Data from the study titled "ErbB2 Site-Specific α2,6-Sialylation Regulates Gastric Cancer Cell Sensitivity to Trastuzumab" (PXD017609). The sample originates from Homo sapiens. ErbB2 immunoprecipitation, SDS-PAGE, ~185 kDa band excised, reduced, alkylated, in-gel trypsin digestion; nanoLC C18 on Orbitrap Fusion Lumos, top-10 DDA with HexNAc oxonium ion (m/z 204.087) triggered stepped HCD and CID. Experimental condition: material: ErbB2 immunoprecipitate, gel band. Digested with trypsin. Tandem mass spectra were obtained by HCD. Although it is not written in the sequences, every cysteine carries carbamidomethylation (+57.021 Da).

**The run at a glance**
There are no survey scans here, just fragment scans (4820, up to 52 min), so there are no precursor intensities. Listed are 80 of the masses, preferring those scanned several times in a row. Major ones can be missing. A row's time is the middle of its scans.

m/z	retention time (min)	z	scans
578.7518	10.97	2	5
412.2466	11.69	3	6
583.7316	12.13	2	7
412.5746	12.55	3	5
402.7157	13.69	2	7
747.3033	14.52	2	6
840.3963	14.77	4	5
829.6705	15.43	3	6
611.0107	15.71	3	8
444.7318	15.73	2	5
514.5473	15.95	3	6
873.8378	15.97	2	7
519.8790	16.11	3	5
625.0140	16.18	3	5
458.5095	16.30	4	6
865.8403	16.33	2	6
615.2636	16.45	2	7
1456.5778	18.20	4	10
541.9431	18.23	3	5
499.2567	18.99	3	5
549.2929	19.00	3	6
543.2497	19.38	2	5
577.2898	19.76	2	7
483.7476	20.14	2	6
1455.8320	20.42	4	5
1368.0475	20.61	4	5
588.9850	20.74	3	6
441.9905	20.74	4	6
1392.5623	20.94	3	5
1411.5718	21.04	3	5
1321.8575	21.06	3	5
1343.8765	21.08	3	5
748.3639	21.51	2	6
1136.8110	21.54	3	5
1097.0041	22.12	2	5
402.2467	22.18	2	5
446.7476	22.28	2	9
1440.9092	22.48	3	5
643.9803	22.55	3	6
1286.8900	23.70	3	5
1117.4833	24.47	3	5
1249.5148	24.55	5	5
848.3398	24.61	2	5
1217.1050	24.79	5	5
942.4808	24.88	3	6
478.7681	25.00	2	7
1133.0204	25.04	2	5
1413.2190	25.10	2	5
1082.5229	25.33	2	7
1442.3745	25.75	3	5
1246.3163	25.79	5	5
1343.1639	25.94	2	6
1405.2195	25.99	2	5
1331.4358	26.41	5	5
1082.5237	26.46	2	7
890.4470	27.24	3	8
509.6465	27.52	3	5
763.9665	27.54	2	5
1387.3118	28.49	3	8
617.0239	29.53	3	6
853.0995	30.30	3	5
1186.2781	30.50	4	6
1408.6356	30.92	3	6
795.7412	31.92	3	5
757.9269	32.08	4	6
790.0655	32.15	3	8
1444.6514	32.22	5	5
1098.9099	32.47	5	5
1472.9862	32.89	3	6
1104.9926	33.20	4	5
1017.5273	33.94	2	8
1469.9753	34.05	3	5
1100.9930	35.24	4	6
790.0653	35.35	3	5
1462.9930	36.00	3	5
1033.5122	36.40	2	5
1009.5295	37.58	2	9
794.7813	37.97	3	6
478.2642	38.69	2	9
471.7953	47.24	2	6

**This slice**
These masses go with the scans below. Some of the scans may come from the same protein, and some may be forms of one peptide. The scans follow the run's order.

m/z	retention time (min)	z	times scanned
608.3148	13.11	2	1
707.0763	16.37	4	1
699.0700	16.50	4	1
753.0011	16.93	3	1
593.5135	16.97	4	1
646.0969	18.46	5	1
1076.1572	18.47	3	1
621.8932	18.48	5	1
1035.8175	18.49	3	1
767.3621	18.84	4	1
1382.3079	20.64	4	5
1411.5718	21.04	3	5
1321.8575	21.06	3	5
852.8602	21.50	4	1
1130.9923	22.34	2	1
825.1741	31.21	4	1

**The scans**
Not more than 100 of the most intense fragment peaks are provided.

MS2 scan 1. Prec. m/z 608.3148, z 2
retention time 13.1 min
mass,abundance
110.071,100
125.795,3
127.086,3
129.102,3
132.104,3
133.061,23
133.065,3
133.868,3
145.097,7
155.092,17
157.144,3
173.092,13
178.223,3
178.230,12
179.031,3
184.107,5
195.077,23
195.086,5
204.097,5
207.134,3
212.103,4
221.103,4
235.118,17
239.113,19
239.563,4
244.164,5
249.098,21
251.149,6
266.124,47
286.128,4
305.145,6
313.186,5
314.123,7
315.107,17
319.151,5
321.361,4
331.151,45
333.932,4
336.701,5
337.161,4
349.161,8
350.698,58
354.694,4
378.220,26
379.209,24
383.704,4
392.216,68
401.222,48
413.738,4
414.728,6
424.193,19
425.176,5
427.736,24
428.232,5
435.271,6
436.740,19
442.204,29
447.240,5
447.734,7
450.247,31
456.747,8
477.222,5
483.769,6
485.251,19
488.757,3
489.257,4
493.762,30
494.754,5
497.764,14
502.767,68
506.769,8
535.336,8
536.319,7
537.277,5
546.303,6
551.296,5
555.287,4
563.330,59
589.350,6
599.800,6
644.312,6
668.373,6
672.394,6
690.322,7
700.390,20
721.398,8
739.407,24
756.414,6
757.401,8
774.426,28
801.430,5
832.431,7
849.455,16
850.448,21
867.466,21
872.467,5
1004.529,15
Proposed sequence: NPHQALLHTAN 0.99
Source protein: Receptor tyrosine-protein kinase erbB-2 (ERBB2, P04626)
Assignments:
ion	m/z
immonium H	110.071
y1	133.061
internal-TA-CO	145.097
internal-TA	173.092
a2	184.107
b2-NH3	195.077
y2	204.097
b2	212.103
internal-HT-H2O	221.103
internal-PH	235.118
internal-HT	239.113
internal-LH	251.149
internal-HQ	266.124
y3	305.145
internal-QAL	313.186
b3-H2O	331.151
internal-HQA	337.161
b3	349.161
b7-NH3++	379.209
y4-H2O	424.193
y4-NH3	425.176
internal-ALLH	435.271
y4	442.204
b8-H2O++	447.240
b8-NH3++	447.734
internal-HQAL	450.247
b4	477.222
y9-H2O++	493.762
b9-H2O++	497.764
y9++	502.767
b9++	506.769
y5-H2O	537.277
y10++	551.296
y5	555.287
parent-NH3++	599.800
b6-NH3	644.312
y6	668.373
y7-H2O	721.398
y7	739.407
b7-H2O	756.414
b7-NH3	757.401
b7	774.426
y8-H2O	849.455
y8-NH3	850.448
y8	867.466
y9	1004.529

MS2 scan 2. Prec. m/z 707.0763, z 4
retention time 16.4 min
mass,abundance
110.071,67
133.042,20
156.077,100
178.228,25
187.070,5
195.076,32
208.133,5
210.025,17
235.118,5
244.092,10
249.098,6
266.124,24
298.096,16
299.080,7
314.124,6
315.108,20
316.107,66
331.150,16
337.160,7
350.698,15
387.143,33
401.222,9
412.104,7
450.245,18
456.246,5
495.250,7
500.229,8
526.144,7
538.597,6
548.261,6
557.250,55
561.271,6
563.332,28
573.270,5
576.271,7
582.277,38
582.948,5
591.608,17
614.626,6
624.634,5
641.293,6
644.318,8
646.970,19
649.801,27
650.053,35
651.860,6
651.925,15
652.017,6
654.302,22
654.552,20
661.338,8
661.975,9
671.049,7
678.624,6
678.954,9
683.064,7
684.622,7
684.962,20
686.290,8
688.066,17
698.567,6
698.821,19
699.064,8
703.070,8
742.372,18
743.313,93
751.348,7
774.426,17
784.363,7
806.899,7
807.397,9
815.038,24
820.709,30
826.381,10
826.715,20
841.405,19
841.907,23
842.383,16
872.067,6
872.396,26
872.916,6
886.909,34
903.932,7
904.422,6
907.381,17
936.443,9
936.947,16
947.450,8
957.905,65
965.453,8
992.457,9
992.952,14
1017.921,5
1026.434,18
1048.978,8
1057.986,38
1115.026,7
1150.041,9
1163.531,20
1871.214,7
Proposed sequence: NPHQALLHTANRPEDECVGEGLACH 0.99
Source protein: Receptor tyrosine-protein kinase erbB-2 (ERBB2, P04626)
Assignments:
ion	m/z
immonium H	110.071
immonium C(cam)	133.042
y1	156.077
internal-GE	187.070
b2-NH3	195.076
internal-PH	235.118
internal-GEG	244.092
internal-HQ	266.124
y2-H2O	298.096
y2	316.107
b3-H2O	331.150
internal-HQA	337.160
y3	387.143
internal-HQAL	450.245
b8++	456.246
y4	500.229
b5	548.261
y5	557.250
b6-NH3	644.318
y23++++	654.302
y23++++ 13C	654.552
b6	661.338
b17+++	661.975
y18+++	684.622
y6	686.290
y7	743.313
b7	774.426
y22+++	826.381
y22+++ 13C	826.715
y8	842.383
y23+++	872.067
b16-NH3++	903.932
y24+++	904.422
y16++	907.381
y17++	957.905
b17++	992.457
b17++ 13C	992.952
y18-NH3++	1017.921
y18++	1026.434
b21++	1163.531

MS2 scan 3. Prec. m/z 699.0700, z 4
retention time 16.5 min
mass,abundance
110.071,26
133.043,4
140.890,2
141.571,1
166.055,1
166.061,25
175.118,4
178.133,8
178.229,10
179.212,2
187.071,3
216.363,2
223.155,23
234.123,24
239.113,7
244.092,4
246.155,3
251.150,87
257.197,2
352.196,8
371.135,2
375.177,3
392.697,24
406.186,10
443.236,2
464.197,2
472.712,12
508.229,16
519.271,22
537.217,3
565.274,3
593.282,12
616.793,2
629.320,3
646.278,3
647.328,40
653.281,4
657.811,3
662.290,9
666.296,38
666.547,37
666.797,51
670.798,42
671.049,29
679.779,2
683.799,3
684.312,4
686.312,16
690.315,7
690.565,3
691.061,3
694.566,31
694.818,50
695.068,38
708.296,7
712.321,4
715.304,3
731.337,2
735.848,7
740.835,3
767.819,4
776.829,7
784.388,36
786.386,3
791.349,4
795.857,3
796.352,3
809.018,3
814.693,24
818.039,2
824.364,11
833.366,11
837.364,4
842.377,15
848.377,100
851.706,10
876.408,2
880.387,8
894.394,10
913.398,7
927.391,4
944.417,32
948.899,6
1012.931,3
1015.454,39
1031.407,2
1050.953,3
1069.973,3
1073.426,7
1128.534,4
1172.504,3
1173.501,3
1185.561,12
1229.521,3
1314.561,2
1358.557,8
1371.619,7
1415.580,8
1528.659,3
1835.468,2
Proposed sequence: LHTANRPEDECVGEGLACHQLCAR 0.99
Source protein: Receptor tyrosine-protein kinase erbB-2 (ERBB2, P04626)
Assignments:
ion	m/z
immonium H	110.071
immonium C(cam)	133.043
y1	175.118
internal-GE	187.071
a2	223.155
internal-HT	239.113
internal-GEG	244.092
y2	246.155
b2	251.150
b3	352.196
y6++	392.697
y3	406.186
internal-TANR	443.236
y7-NH3++	464.197
y7++	472.712
y8++	508.229
y4	519.271
y10++	593.282
y5	647.328
b11-H2O++	653.281
y11++	657.811
b11++	662.290
y23++++	670.798
y23++++ 13C	671.049
y12++	686.312
parent-H2O++++	694.566
parent-NH3++++	694.818
parent-NH3++++ 13C	695.068
y13++	735.848
y6	784.388
b14-H2O++	795.857
b14-H2O++ 13C	796.352
y21+++	814.693
b15-H2O++	824.364
b15++	833.366
y22+++	848.377
y15++	880.387
y7-NH3	927.391
y7	944.417
y8	1015.454
y18++	1050.953
y9	1128.534
y10	1185.561
y12	1371.619

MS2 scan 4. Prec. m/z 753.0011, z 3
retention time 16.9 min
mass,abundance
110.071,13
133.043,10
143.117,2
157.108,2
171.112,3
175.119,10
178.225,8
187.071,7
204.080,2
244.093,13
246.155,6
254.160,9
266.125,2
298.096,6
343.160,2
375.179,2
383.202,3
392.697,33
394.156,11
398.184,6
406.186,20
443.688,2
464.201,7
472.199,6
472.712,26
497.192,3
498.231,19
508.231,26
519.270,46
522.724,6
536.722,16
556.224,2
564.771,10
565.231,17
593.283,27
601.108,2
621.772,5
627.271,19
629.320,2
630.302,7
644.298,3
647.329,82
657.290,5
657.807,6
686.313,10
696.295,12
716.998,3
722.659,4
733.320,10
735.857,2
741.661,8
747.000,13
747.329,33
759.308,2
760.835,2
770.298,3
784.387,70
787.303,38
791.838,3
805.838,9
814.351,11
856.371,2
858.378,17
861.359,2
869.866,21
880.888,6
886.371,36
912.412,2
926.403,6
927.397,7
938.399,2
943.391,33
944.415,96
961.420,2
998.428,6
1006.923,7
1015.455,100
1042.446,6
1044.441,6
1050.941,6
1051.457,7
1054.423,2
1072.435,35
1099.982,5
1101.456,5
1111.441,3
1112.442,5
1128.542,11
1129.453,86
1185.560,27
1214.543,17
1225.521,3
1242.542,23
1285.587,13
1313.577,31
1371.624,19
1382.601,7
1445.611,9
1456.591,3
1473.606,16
Compared with scan 3, this peptide measures about 536.27 Da lighter. The peaks in common include scan 3's y9, y10, y10++, y11++, y12, y12++, y13++ and y18++. Shifted by that mass, divided by the ion's charge: that scan's b11++ to 394.156 (b6++ here), b15++ to 565.231 (b10++ here).
Proposed sequence: RPEDECVGEGLACHQLCAR 0.99
Source protein: Receptor tyrosine-protein kinase erbB-2 (ERBB2, P04626)
Assignments:
ion	m/z
immonium H	110.071
immonium C(cam)	133.043
internal-GL-CO	143.117
y1-H2O	157.108
internal-GL	171.112
y1	175.119
internal-GE	187.071
internal-GEG	244.093
y2	246.155
b2	254.160
internal-HQ	266.125
internal-CH	298.096
internal-VGEG	343.160
b3	383.202
y6++	392.697
b6++	394.156
y3	406.186
b7++	443.688
y7-NH3++	464.201
b8++	472.199
y7++	472.712
internal-ACHQ	497.192
b4	498.231
y8++	508.231
y4	519.270
b9++	536.722
b10-H2O++	556.224
y9++	564.771
b10++	565.231
y10++	593.283
b11++	621.772
b5	627.271
y5-NH3	630.302
y5	647.329
b12++	657.290
y11++	657.807
y12++	686.313
y13++	735.857
parent-H2O+++	747.000
parent-NH3+++	747.329
a6	759.308
y6	784.387
b6	787.303
b14++	805.838
a7	858.378
b15-NH3++	861.359
b15++	869.866
b7	886.371
b16++	926.403
y7-NH3	927.397
b8	943.391
y7	944.415
y8-NH3	998.428
y8	1015.455
a9	1044.441
y18++	1050.941
b9-H2O	1054.423
b9	1072.435
a10	1101.456
b10-H2O	1111.441
y9	1128.542
b10	1129.453
y10	1185.560
a11	1214.543
b11-NH3	1225.521
b11	1242.542
a12	1285.587
b12	1313.577
y12	1371.624
a13	1445.611
b13-NH3	1456.591
b13	1473.606

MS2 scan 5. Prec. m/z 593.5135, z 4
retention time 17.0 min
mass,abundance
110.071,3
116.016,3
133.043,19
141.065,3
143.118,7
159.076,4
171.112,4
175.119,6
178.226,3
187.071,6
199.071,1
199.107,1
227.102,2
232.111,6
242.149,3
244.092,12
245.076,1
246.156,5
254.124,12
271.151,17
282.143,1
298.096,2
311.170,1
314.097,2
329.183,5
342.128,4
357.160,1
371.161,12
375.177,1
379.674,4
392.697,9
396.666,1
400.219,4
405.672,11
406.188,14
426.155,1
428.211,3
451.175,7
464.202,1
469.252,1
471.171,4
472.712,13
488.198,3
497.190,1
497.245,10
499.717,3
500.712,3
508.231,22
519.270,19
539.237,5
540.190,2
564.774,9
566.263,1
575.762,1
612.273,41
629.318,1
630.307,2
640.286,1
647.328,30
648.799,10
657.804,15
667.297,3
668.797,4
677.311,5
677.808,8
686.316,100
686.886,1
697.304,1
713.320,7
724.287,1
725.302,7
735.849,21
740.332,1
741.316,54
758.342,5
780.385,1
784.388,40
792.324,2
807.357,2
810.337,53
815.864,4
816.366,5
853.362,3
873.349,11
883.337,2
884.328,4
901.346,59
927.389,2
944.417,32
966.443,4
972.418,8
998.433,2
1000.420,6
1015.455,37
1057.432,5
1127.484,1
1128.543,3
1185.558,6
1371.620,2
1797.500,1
Compared with scan 4, the neutral mass is about 114.04 Da heavier. The peaks in common include scan 4's y8++, y9, y9++, y10, y11++, y12, y12++ and y13++. Moved by the same mass, divided by the ion's charge: that scan's b3 to 497.245 (b4 here), b4 to 612.273 (b5 here), b5 to 741.316 (b6 here), b6 to 901.346 (b7 here), b6++ to 451.175 (b7++ here).
Proposed sequence: NRPEDECVGEGLACHQLCAR 0.99
Source protein: Receptor tyrosine-protein kinase erbB-2 (ERBB2, P04626)
Assignments:
ion	m/z
immonium H	110.071
immonium C(cam)	133.043
internal-GL-CO	143.118
internal-GE-CO	159.076
internal-GL	171.112
y1	175.119
internal-GE	187.071
internal-PE-CO	199.107
internal-PE	227.102
internal-QL	242.149
internal-GEG	244.092
internal-ED	245.076
y2	246.156
b2-NH3	254.124
b2	271.151
internal-CH	298.096
internal-PED	342.128
b6++	371.161
y6++	392.697
y3	406.188
internal-CHQ	426.155
b7++	451.175
y7-NH3++	464.202
a4	469.252
internal-PEDE	471.171
y7++	472.712
internal-ACHQ	497.190
b4	497.245
y8-NH3++	499.717
b8++	500.712
y8++	508.231
y4	519.270
internal-CHQL	539.237
y9++	564.774
b5	612.273
y5-NH3	630.307
y5	647.328
y11-H2O++	648.799
y11++	657.804
y12-H2O++	677.311
y12-NH3++	677.808
y12++	686.316
a6	713.320
b6-NH3	724.287
y13++	735.849
b6	741.316
y6	784.388
y14-NH3++	807.357
y14++	815.864
y14++ 13C	816.366
a7	873.349
b7-H2O	883.337
b7	901.346
y7-NH3	927.389
y7	944.417
a8	972.418
y8-NH3	998.433
b8	1000.420
y8	1015.455
b9	1057.432
y9	1128.543
y10	1185.558
y12	1371.620

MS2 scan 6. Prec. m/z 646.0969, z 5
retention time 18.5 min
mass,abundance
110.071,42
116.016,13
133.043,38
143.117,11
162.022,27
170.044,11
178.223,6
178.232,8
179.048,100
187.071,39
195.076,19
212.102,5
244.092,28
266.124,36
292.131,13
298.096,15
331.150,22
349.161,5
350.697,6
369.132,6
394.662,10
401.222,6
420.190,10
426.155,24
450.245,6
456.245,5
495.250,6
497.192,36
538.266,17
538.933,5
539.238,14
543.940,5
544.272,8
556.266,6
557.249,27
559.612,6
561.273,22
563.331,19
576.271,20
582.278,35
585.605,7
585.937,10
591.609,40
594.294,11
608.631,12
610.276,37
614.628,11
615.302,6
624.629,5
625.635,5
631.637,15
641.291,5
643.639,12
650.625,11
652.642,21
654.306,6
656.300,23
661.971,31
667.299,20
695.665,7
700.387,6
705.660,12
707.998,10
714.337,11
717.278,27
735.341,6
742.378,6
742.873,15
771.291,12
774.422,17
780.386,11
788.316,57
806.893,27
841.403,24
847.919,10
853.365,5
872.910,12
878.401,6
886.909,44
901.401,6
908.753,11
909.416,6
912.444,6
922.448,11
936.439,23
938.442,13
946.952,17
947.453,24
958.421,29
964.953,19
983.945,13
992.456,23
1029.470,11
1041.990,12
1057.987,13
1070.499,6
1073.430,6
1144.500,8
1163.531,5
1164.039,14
Against scan 2, this peptide measures about 401.17 Da heavier. Recurring here: scan 2's b7, b8++, b17++, b17+++ and b21++. Shifted by that mass: scan 2's y1 to 557.249 (y4 here), y2 to 717.278 (y5 here), y3 to 788.316 (y6 here), y4 to 901.401 (y7 here), y5 to 958.421 (y8 here).
Proposed sequence: NPHQALLHTANRPEDECVGEGLACHQLC 0.99
Source protein: Receptor tyrosine-protein kinase erbB-2 (ERBB2, P04626)
Assignments:
ion	m/z
immonium H	110.071
immonium C(cam)	133.043
y1	179.048
b2-NH3	195.076
b2	212.102
internal-GEG	244.092
y2	292.131
b3-H2O	331.150
b3	349.161
internal-ACH	369.132
y6++	394.662
y3	420.190
internal-CHQ	426.155
internal-HQAL	450.245
b8++	456.245
internal-ACHQ	497.192
y4-H2O	539.238
y4	557.249
b16+++	608.631
b17+++	661.971
y5	717.278
y6-NH3	771.291
b7	774.422
y6	788.316
b15++	847.919
y7	901.401
b16++	912.444
y8	958.421
b17-NH3++	983.945
b17++	992.456
b18++	1041.990
b19++	1070.499
b21++	1163.531
b21++ 13C	1164.039

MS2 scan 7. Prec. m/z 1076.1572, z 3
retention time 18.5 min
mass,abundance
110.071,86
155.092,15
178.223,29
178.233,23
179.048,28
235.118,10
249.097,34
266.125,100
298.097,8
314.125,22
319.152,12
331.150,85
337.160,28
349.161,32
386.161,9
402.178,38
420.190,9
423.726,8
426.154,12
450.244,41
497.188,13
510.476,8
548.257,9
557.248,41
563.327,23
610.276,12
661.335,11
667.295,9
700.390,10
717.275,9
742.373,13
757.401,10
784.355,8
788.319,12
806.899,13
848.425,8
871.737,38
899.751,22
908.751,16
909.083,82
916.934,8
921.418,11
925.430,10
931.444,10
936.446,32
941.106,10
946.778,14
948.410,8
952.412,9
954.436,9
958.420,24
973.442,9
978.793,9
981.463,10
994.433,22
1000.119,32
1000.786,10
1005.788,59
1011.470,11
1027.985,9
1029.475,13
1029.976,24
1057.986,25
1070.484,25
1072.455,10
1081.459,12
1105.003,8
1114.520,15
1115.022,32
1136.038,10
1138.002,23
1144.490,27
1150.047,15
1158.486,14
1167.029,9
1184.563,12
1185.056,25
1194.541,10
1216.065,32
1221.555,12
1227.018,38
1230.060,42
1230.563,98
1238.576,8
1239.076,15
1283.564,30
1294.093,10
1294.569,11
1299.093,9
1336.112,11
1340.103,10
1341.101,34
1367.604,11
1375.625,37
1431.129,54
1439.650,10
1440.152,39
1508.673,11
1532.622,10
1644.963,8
The same neutral mass as scan 6, in a different charge state and at about the same time. Shared peaks include that scan's b3, b19++, y1, y3, y4, y5, y6 and y8.
Proposed sequence: NPHQALLHTANRPEDECVGEGLACHQLC 0.99
Source protein: Receptor tyrosine-protein kinase erbB-2 (ERBB2, P04626)
Assignments:
ion	m/z
immonium H	110.071
y1	179.048
b3-H2O	331.150
internal-HQA	337.160
b3	349.161
y3-H2O	402.178
y3	420.190
internal-CHQ	426.154
internal-HQAL	450.244
internal-ACHQ	497.188
b5	548.257
y4	557.248
b6	661.335
y5	717.275
b7-NH3	757.401
y6	788.319
y8	958.420
y26+++	1005.788
b19++	1070.484
y18++	1072.455
y10	1144.490
y20++	1158.486
y21++	1227.018
y22++	1283.564
y23++	1340.103
y24++	1375.625
y25-NH3++	1431.129
y25++	1439.650
y13	1532.622

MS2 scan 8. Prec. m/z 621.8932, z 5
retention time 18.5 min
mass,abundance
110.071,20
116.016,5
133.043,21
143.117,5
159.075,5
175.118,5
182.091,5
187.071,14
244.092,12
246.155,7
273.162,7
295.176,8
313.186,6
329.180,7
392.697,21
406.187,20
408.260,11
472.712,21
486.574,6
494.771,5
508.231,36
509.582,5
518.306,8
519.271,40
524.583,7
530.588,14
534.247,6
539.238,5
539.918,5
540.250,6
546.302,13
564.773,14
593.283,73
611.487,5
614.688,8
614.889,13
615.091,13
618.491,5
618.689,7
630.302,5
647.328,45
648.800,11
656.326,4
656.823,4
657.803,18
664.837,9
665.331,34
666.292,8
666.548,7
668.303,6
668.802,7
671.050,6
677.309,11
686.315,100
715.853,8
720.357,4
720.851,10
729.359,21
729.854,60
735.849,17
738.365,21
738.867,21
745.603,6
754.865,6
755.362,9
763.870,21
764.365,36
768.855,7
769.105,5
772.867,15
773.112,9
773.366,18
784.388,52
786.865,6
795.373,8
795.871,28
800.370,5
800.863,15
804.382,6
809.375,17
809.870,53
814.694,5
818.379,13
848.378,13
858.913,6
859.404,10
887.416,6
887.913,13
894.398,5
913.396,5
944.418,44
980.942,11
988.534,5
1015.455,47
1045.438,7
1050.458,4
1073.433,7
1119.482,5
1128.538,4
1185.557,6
Against scan 3, this peptide measures about 312.18 Da heavier. Recurring here: that scan's y9, y10, y10++, y11++, y12++, y13++, y21+++ and y22+++. Shifted by that mass, divided by the ion's charge: that scan's b11++ to 818.379 (b14++ here).
Proposed sequence: QALLHTANRPEDECVGEGLACHQLCAR 0.99
Source protein: Receptor tyrosine-protein kinase erbB-2 (ERBB2, P04626)
Assignments:
ion	m/z
immonium H	110.071
immonium C(cam)	133.043
internal-GE-CO	159.075
y1	175.118
b2-H2O	182.091
internal-GE	187.071
internal-GEG	244.092
y2	246.155
b5-H2O++	273.162
b3-H2O	295.176
b3	313.186
y6++	392.697
y3	406.187
b4-H2O	408.260
y7++	472.712
b9-NH3++	494.771
y8++	508.231
y4	519.271
internal-CHQL	539.238
b5-NH3	546.302
y9++	564.773
y10++	593.283
parent-NH3^5	618.491
parent-NH3^5 13C	618.689
y5-NH3	630.302
y5	647.328
y11-H2O++	648.800
y11++	657.803
b12-H2O++	664.837
b12-NH3++	665.331
y12-H2O++	677.309
y12++	686.315
b13-H2O++	729.359
b13-NH3++	729.854
y13++	735.849
b13++	738.365
b13++ 13C	738.867
y6	784.388
b14-H2O++	809.375
b14-NH3++	809.870
y21+++	814.694
b14++	818.379
y22+++	848.378
b15-H2O++	858.913
b15-NH3++	859.404
b16-H2O++	887.416
b16-NH3++	887.913
y7	944.418
b18-NH3++	980.942
b9-NH3	988.534
y8	1015.455
y9	1128.538
y10	1185.557

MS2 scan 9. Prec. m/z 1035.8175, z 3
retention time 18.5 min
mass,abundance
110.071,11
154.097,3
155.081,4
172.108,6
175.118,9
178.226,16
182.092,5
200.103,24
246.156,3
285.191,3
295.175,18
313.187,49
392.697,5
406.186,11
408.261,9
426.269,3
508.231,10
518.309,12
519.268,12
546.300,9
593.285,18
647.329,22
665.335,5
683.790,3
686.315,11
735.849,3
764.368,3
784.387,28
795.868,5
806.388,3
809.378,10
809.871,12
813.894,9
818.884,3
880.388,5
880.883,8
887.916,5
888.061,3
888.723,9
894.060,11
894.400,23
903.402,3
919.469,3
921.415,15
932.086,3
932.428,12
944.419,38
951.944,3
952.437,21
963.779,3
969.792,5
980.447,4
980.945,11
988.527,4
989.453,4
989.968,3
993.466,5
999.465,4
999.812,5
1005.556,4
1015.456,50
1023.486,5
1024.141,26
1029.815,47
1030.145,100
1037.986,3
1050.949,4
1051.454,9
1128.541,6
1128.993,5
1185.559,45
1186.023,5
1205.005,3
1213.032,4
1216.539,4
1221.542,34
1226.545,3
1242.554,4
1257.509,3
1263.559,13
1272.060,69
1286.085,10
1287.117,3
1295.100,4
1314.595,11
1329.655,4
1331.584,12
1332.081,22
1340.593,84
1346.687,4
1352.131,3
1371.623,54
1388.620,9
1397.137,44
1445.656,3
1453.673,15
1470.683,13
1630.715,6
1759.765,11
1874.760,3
Same neutral mass as scan 8, in a different charge state and at about the same time. Recurring here: that scan's y7, y8, y8++, y9, y10, y10++, y12++ and y13++.
Proposed sequence: QALLHTANRPEDECVGEGLACHQLCAR 0.99
Source protein: Receptor tyrosine-protein kinase erbB-2 (ERBB2, P04626)
Assignments:
ion	m/z
immonium H	110.071
a2	172.108
y1	175.118
b2-H2O	182.092
b2	200.103
y2	246.156
a3	285.191
b3-H2O	295.175
b3	313.187
y6++	392.697
y3	406.186
b4-H2O	408.261
b4	426.269
y8++	508.231
y4	519.268
b5-NH3	546.300
y10++	593.285
y5	647.329
b12-NH3++	665.335
y12++	686.315
y13++	735.849
y6	784.387
b14-H2O++	809.378
b14-NH3++	809.871
y15++	880.388
y15++ 13C	880.883
b16-NH3++	887.916
y7	944.419
b17-H2O++	951.944
b17-NH3++	952.437
b18-H2O++	980.447
b18-NH3++	980.945
b9-NH3	988.527
b18++	989.453
b9	1005.556
y8	1015.456
parent-H2O+++	1029.815
parent-NH3+++	1030.145
y18++	1050.949
y18++ 13C	1051.454
y9	1128.541
y19++	1128.993
y10	1185.559
y20++	1186.023
y21-NH3++	1213.032
y21++	1221.542
y22-NH3++	1263.559
y22++	1272.060
y11	1314.595
b12-NH3	1329.655
y23-H2O++	1331.584
y23-NH3++	1332.081
y23++	1340.593
b12	1346.687
y12	1371.623
y24-NH3++	1388.620
y24++	1397.137
y25++	1453.673
y13	1470.683
y14	1630.715
y15	1759.765

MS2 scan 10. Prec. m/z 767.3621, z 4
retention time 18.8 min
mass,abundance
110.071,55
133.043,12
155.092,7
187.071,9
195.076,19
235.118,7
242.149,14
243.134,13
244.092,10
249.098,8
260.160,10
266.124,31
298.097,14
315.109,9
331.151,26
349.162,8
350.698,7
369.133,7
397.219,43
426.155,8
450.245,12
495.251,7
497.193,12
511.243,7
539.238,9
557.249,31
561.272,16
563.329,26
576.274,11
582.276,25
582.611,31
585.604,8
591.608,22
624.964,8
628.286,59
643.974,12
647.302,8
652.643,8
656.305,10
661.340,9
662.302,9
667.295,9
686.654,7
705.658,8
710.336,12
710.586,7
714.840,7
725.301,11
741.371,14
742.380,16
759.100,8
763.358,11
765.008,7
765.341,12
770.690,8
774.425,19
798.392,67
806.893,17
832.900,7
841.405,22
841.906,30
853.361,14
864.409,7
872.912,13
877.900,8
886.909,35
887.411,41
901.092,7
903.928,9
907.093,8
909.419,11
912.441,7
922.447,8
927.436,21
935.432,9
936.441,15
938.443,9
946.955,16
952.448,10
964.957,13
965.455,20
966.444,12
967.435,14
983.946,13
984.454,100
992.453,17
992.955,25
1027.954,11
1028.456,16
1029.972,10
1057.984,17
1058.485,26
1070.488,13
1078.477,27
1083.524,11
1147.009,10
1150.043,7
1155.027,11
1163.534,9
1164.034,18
Against scan 6, this peptide measures about 160.03 Da lighter. Recurring here: that scan's b3, b7, b16++, b17++ and b21++. Moved by the same mass: that scan's y3 to 260.160 (y2 here), y4 to 397.219 (y3 here), y5 to 557.249 (y4 here), y6 to 628.286 (y5 here), y7 to 741.371 (y6 here).
Proposed sequence: NPHQALLHTANRPEDECVGEGLACHQL 0.99
Source protein: Receptor tyrosine-protein kinase erbB-2 (ERBB2, P04626)
Assignments:
ion	m/z
immonium H	110.071
immonium C(cam)	133.043
internal-GE	187.071
b2-NH3	195.076
internal-PH	235.118
y2-H2O	242.149
y2-NH3	243.134
internal-GEG	244.092
y2	260.160
internal-HQ	266.124
internal-CH	298.097
b3-H2O	331.151
b3	349.162
internal-ACH	369.133
y3	397.219
internal-CHQ	426.155
internal-HQAL	450.245
internal-ACHQ	497.193
y4-H2O	539.238
y4	557.249
y5	628.286
b6	661.340
y6	741.371
y20+++	765.008
y20+++ 13C	765.341
b7	774.425
y7	798.392
b16-NH3++	903.928
y8-H2O	909.419
b16++	912.441
y8	927.436
y25+++	952.448
y9-H2O	966.444
y9-NH3	967.435
b17-NH3++	983.946
y9	984.454
b17++	992.453
b17++ 13C	992.955
y18++	1027.954
y18++ 13C	1028.456
y19++	1078.477
y10	1083.524
y20++	1147.009
b21-NH3++	1155.027
b21++	1163.534
b21++ 13C	1164.034

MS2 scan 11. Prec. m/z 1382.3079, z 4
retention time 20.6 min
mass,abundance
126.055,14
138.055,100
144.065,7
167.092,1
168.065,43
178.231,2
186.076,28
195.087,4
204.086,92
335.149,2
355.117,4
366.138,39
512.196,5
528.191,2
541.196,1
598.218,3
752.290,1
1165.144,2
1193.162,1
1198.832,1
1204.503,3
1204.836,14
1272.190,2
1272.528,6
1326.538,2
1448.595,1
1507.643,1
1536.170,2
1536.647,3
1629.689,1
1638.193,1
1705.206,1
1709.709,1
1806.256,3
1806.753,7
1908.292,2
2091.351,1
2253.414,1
Proposed sequence: GHCWGPGPTQCVNCSQFLRGQECVEECR plus an N-glycan near 2118 Da; its composition is open 0.90
Source protein: Receptor tyrosine-protein kinase erbB-2 (ERBB2, P04626)
Assignments:
ion	m/z
ox HexNAc fragment	138.055
ox HexNAc fragment	144.065
a2	167.092
ox HexNAc-2H2O	168.065
ox HexNAc-H2O	186.076
b2	195.087
ox HexNAc	204.086
y2	335.149
b3	355.117
ox HexHexNAc	366.138
ox HexHexNAcFuc	512.196
ox Hex2HexNAc	528.191
b4	541.196
b5	598.218
b7	752.290
Y1+++	1204.503
Y2+++	1272.190
Y2+++ 13C	1272.528
Y1++	1806.256
Y1++ 13C	1806.753

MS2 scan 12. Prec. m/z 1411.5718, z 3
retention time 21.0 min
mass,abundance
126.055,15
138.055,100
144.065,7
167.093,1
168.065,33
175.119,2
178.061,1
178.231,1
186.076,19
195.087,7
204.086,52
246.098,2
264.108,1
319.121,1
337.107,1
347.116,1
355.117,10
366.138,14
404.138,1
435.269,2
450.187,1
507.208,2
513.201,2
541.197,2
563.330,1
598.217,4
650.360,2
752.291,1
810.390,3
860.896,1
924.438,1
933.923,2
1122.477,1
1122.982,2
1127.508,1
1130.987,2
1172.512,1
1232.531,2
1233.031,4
Proposed sequence: GHCWGPGPTQCVNCSQFLR, glycosylated (about 1972 Da of glycan, composition uncertain) 0.90
Source protein: Receptor tyrosine-protein kinase erbB-2 (ERBB2, P04626)
Assignments:
ion	m/z
ox HexNAc fragment	138.055
ox HexNAc fragment	144.065
a2	167.093
ox HexNAc-2H2O	168.065
y1	175.119
b3++	178.061
ox HexNAc-H2O	186.076
b2	195.087
ox HexNAc	204.086
internal-CW-CO	319.121
b3-H2O	337.107
internal-CW	347.116
b3	355.117
ox HexHexNAc	366.138
internal-CWG	404.138
y3	435.269
a4	513.201
b4	541.197
y4	563.330
b5	598.217
y5	650.360
b7	752.291
y6	810.390
y15++	860.896
y7	924.438
Y0++	1130.987
Y1++	1232.531
Y1++ 13C	1233.031

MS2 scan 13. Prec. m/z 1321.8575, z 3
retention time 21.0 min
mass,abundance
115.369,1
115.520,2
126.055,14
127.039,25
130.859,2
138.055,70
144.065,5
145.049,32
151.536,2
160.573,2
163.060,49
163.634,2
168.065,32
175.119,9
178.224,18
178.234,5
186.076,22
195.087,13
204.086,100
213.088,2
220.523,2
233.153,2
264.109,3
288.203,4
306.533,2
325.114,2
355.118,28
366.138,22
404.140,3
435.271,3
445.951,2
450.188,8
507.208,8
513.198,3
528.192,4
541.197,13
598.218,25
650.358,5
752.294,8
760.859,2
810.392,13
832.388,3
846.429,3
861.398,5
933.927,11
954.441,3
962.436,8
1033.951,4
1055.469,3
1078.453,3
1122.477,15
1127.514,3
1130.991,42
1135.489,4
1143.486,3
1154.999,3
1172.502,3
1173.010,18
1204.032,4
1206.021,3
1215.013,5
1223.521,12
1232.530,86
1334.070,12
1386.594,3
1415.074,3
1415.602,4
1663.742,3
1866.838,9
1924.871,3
Proposed sequence: GHCWGPGPTQCVN[Glycan:HexNAc2Hex8]CSQFLR 0.90
Source protein: Receptor tyrosine-protein kinase erbB-2 (ERBB2, P04626)
Assignments:
ion	m/z
ox HexNAc fragment	138.055
ox HexNAc fragment	144.065
ox HexNAc-2H2O	168.065
y1	175.119
ox HexNAc-H2O	186.076
b2	195.087
ox HexNAc	204.086
y2	288.203
b3	355.118
ox HexHexNAc	366.138
internal-CWG	404.140
y3	435.271
a4	513.198
ox Hex2HexNAc	528.192
b4	541.197
b5	598.218
y5	650.358
b7	752.294
y6	810.392
y14++	832.388
y17++	1033.951
b10	1078.453
Y0++	1130.991
Y1++	1232.530
Y2++	1334.070

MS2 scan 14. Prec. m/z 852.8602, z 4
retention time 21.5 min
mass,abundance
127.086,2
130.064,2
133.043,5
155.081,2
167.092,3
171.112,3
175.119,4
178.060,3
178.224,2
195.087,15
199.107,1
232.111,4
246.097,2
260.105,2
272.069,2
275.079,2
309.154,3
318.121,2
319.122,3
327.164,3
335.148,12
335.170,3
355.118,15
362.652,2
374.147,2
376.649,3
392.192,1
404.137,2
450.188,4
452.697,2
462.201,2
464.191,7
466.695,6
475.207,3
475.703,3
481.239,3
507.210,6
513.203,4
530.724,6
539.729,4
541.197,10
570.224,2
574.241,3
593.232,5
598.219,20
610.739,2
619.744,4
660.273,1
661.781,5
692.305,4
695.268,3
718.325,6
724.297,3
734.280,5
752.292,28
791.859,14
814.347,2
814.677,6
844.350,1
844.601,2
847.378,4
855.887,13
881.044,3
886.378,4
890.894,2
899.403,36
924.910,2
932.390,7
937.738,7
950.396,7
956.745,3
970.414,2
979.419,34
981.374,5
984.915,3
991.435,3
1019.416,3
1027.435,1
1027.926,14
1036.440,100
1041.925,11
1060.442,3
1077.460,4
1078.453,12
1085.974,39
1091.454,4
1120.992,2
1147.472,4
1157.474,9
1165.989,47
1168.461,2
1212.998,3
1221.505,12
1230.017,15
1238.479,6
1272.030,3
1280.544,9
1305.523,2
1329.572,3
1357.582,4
Proposed sequence: GHCWGPGPTQCVNCSQFLRGQECVEECR 0.99
Source protein: Receptor tyrosine-protein kinase erbB-2 (ERBB2, P04626)
Assignments:
ion	m/z
internal-GP-CO	127.086
immonium C(cam)	133.043
internal-GP	155.081
a2	167.092
internal-PT-CO	171.112
y1	175.119
b3++	178.060
b2	195.087
internal-PT	199.107
internal-CV-CO	232.111
internal-CV	260.105
internal-NC	275.079
internal-GPGP	309.154
y2-NH3	318.121
internal-PTQ	327.164
y2	335.148
b3	355.118
internal-CVN	374.147
b7++	376.649
internal-CWG	404.137
y3	464.191
b9-H2O++	466.695
b9++	475.703
internal-PGPTQ	481.239
a4	513.203
b10-H2O++	530.724
b10++	539.729
b4	541.197
a5	570.224
y4	593.232
b5	598.219
b11-H2O++	610.739
b11++	619.744
b12-H2O++	660.273
y10++	661.781
y5	692.305
b6	695.268
y11++	718.325
a7	724.297
b7-H2O	734.280
b7	752.292
y12++	791.859
y13-NH3++	847.378
y13++	855.887
y21+++	886.378
y14-NH3++	890.894
y14++	899.403
b9-H2O	932.390
y23+++	937.738
b9	950.396
y24+++	956.745
y15-H2O++	970.414
y15++	979.419
y7	981.374
y16-H2O++	1027.435
y16-NH3++	1027.926
y16++	1036.440
b10-H2O	1060.442
y17-NH3++	1077.460
b10	1078.453
y17++	1085.974
y18-NH3++	1157.474
y18++	1165.989
y19-NH3++	1221.505
y19++	1230.017
b11	1238.479
y20-NH3++	1272.030
y20++	1280.544
y10-NH3	1305.523
y22++	1357.582

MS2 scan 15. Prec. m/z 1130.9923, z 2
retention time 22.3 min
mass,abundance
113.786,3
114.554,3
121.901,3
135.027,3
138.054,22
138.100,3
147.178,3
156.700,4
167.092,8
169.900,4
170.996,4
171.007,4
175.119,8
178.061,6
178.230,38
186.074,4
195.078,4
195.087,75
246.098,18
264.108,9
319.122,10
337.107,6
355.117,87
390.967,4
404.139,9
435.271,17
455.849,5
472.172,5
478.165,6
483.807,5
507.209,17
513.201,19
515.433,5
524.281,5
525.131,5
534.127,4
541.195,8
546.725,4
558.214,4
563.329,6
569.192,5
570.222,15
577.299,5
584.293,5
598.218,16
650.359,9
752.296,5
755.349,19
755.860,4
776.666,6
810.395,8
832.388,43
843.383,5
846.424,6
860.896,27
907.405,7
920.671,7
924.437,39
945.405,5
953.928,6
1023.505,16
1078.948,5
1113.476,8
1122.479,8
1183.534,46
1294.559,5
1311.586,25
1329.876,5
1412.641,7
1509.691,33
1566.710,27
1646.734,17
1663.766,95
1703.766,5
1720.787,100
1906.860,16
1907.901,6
Relative to scan 14, the neutral mass is about 1147.44 Da lighter. Shared peaks include that scan's b2, b3, b4, b5, b7 and y1.
Proposed sequence: GHCWGPGPTQCVNCSQFLR 0.99
Source protein: Receptor tyrosine-protein kinase erbB-2 (ERBB2, P04626)
Assignments:
ion	m/z
a2	167.092
y1	175.119
b2	195.087
b3-H2O	337.107
b3	355.117
internal-CWG	404.139
y3	435.271
a4	513.201
b4	541.195
y4	563.329
a5	570.222
b5	598.218
y5	650.359
b7	752.296
y12++	755.349
y6	810.395
y14++	832.388
y15++	860.896
y7-NH3	907.405
y7	924.437
y16++	953.928
y8	1023.505
parent-NH3++	1122.479
y9	1183.534
y10-NH3	1294.559
y10	1311.586
y11	1412.641
y12	1509.691
y13	1566.710
y14-NH3	1646.734
y14	1663.766
y15-NH3	1703.766
y15	1720.787
y16	1906.860

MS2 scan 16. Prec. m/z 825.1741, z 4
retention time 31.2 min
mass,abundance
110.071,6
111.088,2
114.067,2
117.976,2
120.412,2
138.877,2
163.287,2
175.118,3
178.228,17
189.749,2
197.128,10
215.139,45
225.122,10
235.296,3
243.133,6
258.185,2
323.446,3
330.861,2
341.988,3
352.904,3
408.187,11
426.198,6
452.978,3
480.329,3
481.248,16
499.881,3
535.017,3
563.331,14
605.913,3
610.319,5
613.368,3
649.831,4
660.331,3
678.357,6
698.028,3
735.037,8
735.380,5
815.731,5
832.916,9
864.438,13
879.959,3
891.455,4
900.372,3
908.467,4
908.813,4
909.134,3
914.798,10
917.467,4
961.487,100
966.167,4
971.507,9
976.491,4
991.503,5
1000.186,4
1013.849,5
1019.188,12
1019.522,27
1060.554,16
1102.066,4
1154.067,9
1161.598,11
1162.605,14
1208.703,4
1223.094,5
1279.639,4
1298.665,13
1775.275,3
Proposed sequence: ELGSGLALIHHNTHLCFVHTVPWDQLFR 0.90
Source protein: Receptor tyrosine-protein kinase erbB-2 (ERBB2, P04626)
Assignments:
ion	m/z
immonium H	110.071
y1	175.118
internal-VP	197.128
a2	215.139
b2-H2O	225.122
b2	243.133
b5-H2O	426.198
y7++	481.248
y4	563.331
b7-H2O	610.319
y10++	649.831
y5	678.357
y6	864.438
y7	961.487
b18-H2O++	991.503
y25+++	1000.186
y26+++	1019.188
y16-H2O++	1019.522
y8	1060.554
y18++	1154.067
y9	1161.598
y9 13C	1162.605
y10	1298.665

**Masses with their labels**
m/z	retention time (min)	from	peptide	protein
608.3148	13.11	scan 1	NPHQALLHTAN	ERBB2
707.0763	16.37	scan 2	NPHQALLHTANRPEDECVGEGLACH	ERBB2
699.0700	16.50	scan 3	LHTANRPEDECVGEGLACHQLCAR	ERBB2
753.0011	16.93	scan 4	RPEDECVGEGLACHQLCAR	ERBB2
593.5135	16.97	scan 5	NRPEDECVGEGLACHQLCAR	ERBB2
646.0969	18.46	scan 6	NPHQALLHTANRPEDECVGEGLACHQLC	ERBB2
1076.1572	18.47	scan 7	NPHQALLHTANRPEDECVGEGLACHQLC	ERBB2
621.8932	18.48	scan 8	QALLHTANRPEDECVGEGLACHQLCAR	ERBB2
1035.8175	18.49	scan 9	QALLHTANRPEDECVGEGLACHQLCAR	ERBB2
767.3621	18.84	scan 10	NPHQALLHTANRPEDECVGEGLACHQL	ERBB2
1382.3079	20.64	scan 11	GHCWGPGPTQCVNCSQFLRGQECVEECR plus an N-glycan near 2118 Da; its composition is open	ERBB2
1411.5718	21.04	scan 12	GHCWGPGPTQCVNCSQFLR with an N-glycan of about 1972 Da, composition not settled	ERBB2
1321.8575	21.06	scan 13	GHCWGPGPTQCVN[Glycan:HexNAc2Hex8]CSQFLR	ERBB2
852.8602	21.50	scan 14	GHCWGPGPTQCVNCSQFLRGQECVEECR	ERBB2
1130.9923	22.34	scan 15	GHCWGPGPTQCVNCSQFLR	ERBB2
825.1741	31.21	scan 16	ELGSGLALIHHNTHLCFVHTVPWDQLFR	ERBB2

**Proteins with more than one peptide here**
- Scans 1, 2, 3, 4, 5, 6, 7, 8, 9, 10, 11, 12, 13, 14, 15 and 16: 11 peptides of Receptor tyrosine-protein kinase erbB-2 (ERBB2, P04626). These scans cover residues 460-545 of its 1255 residues.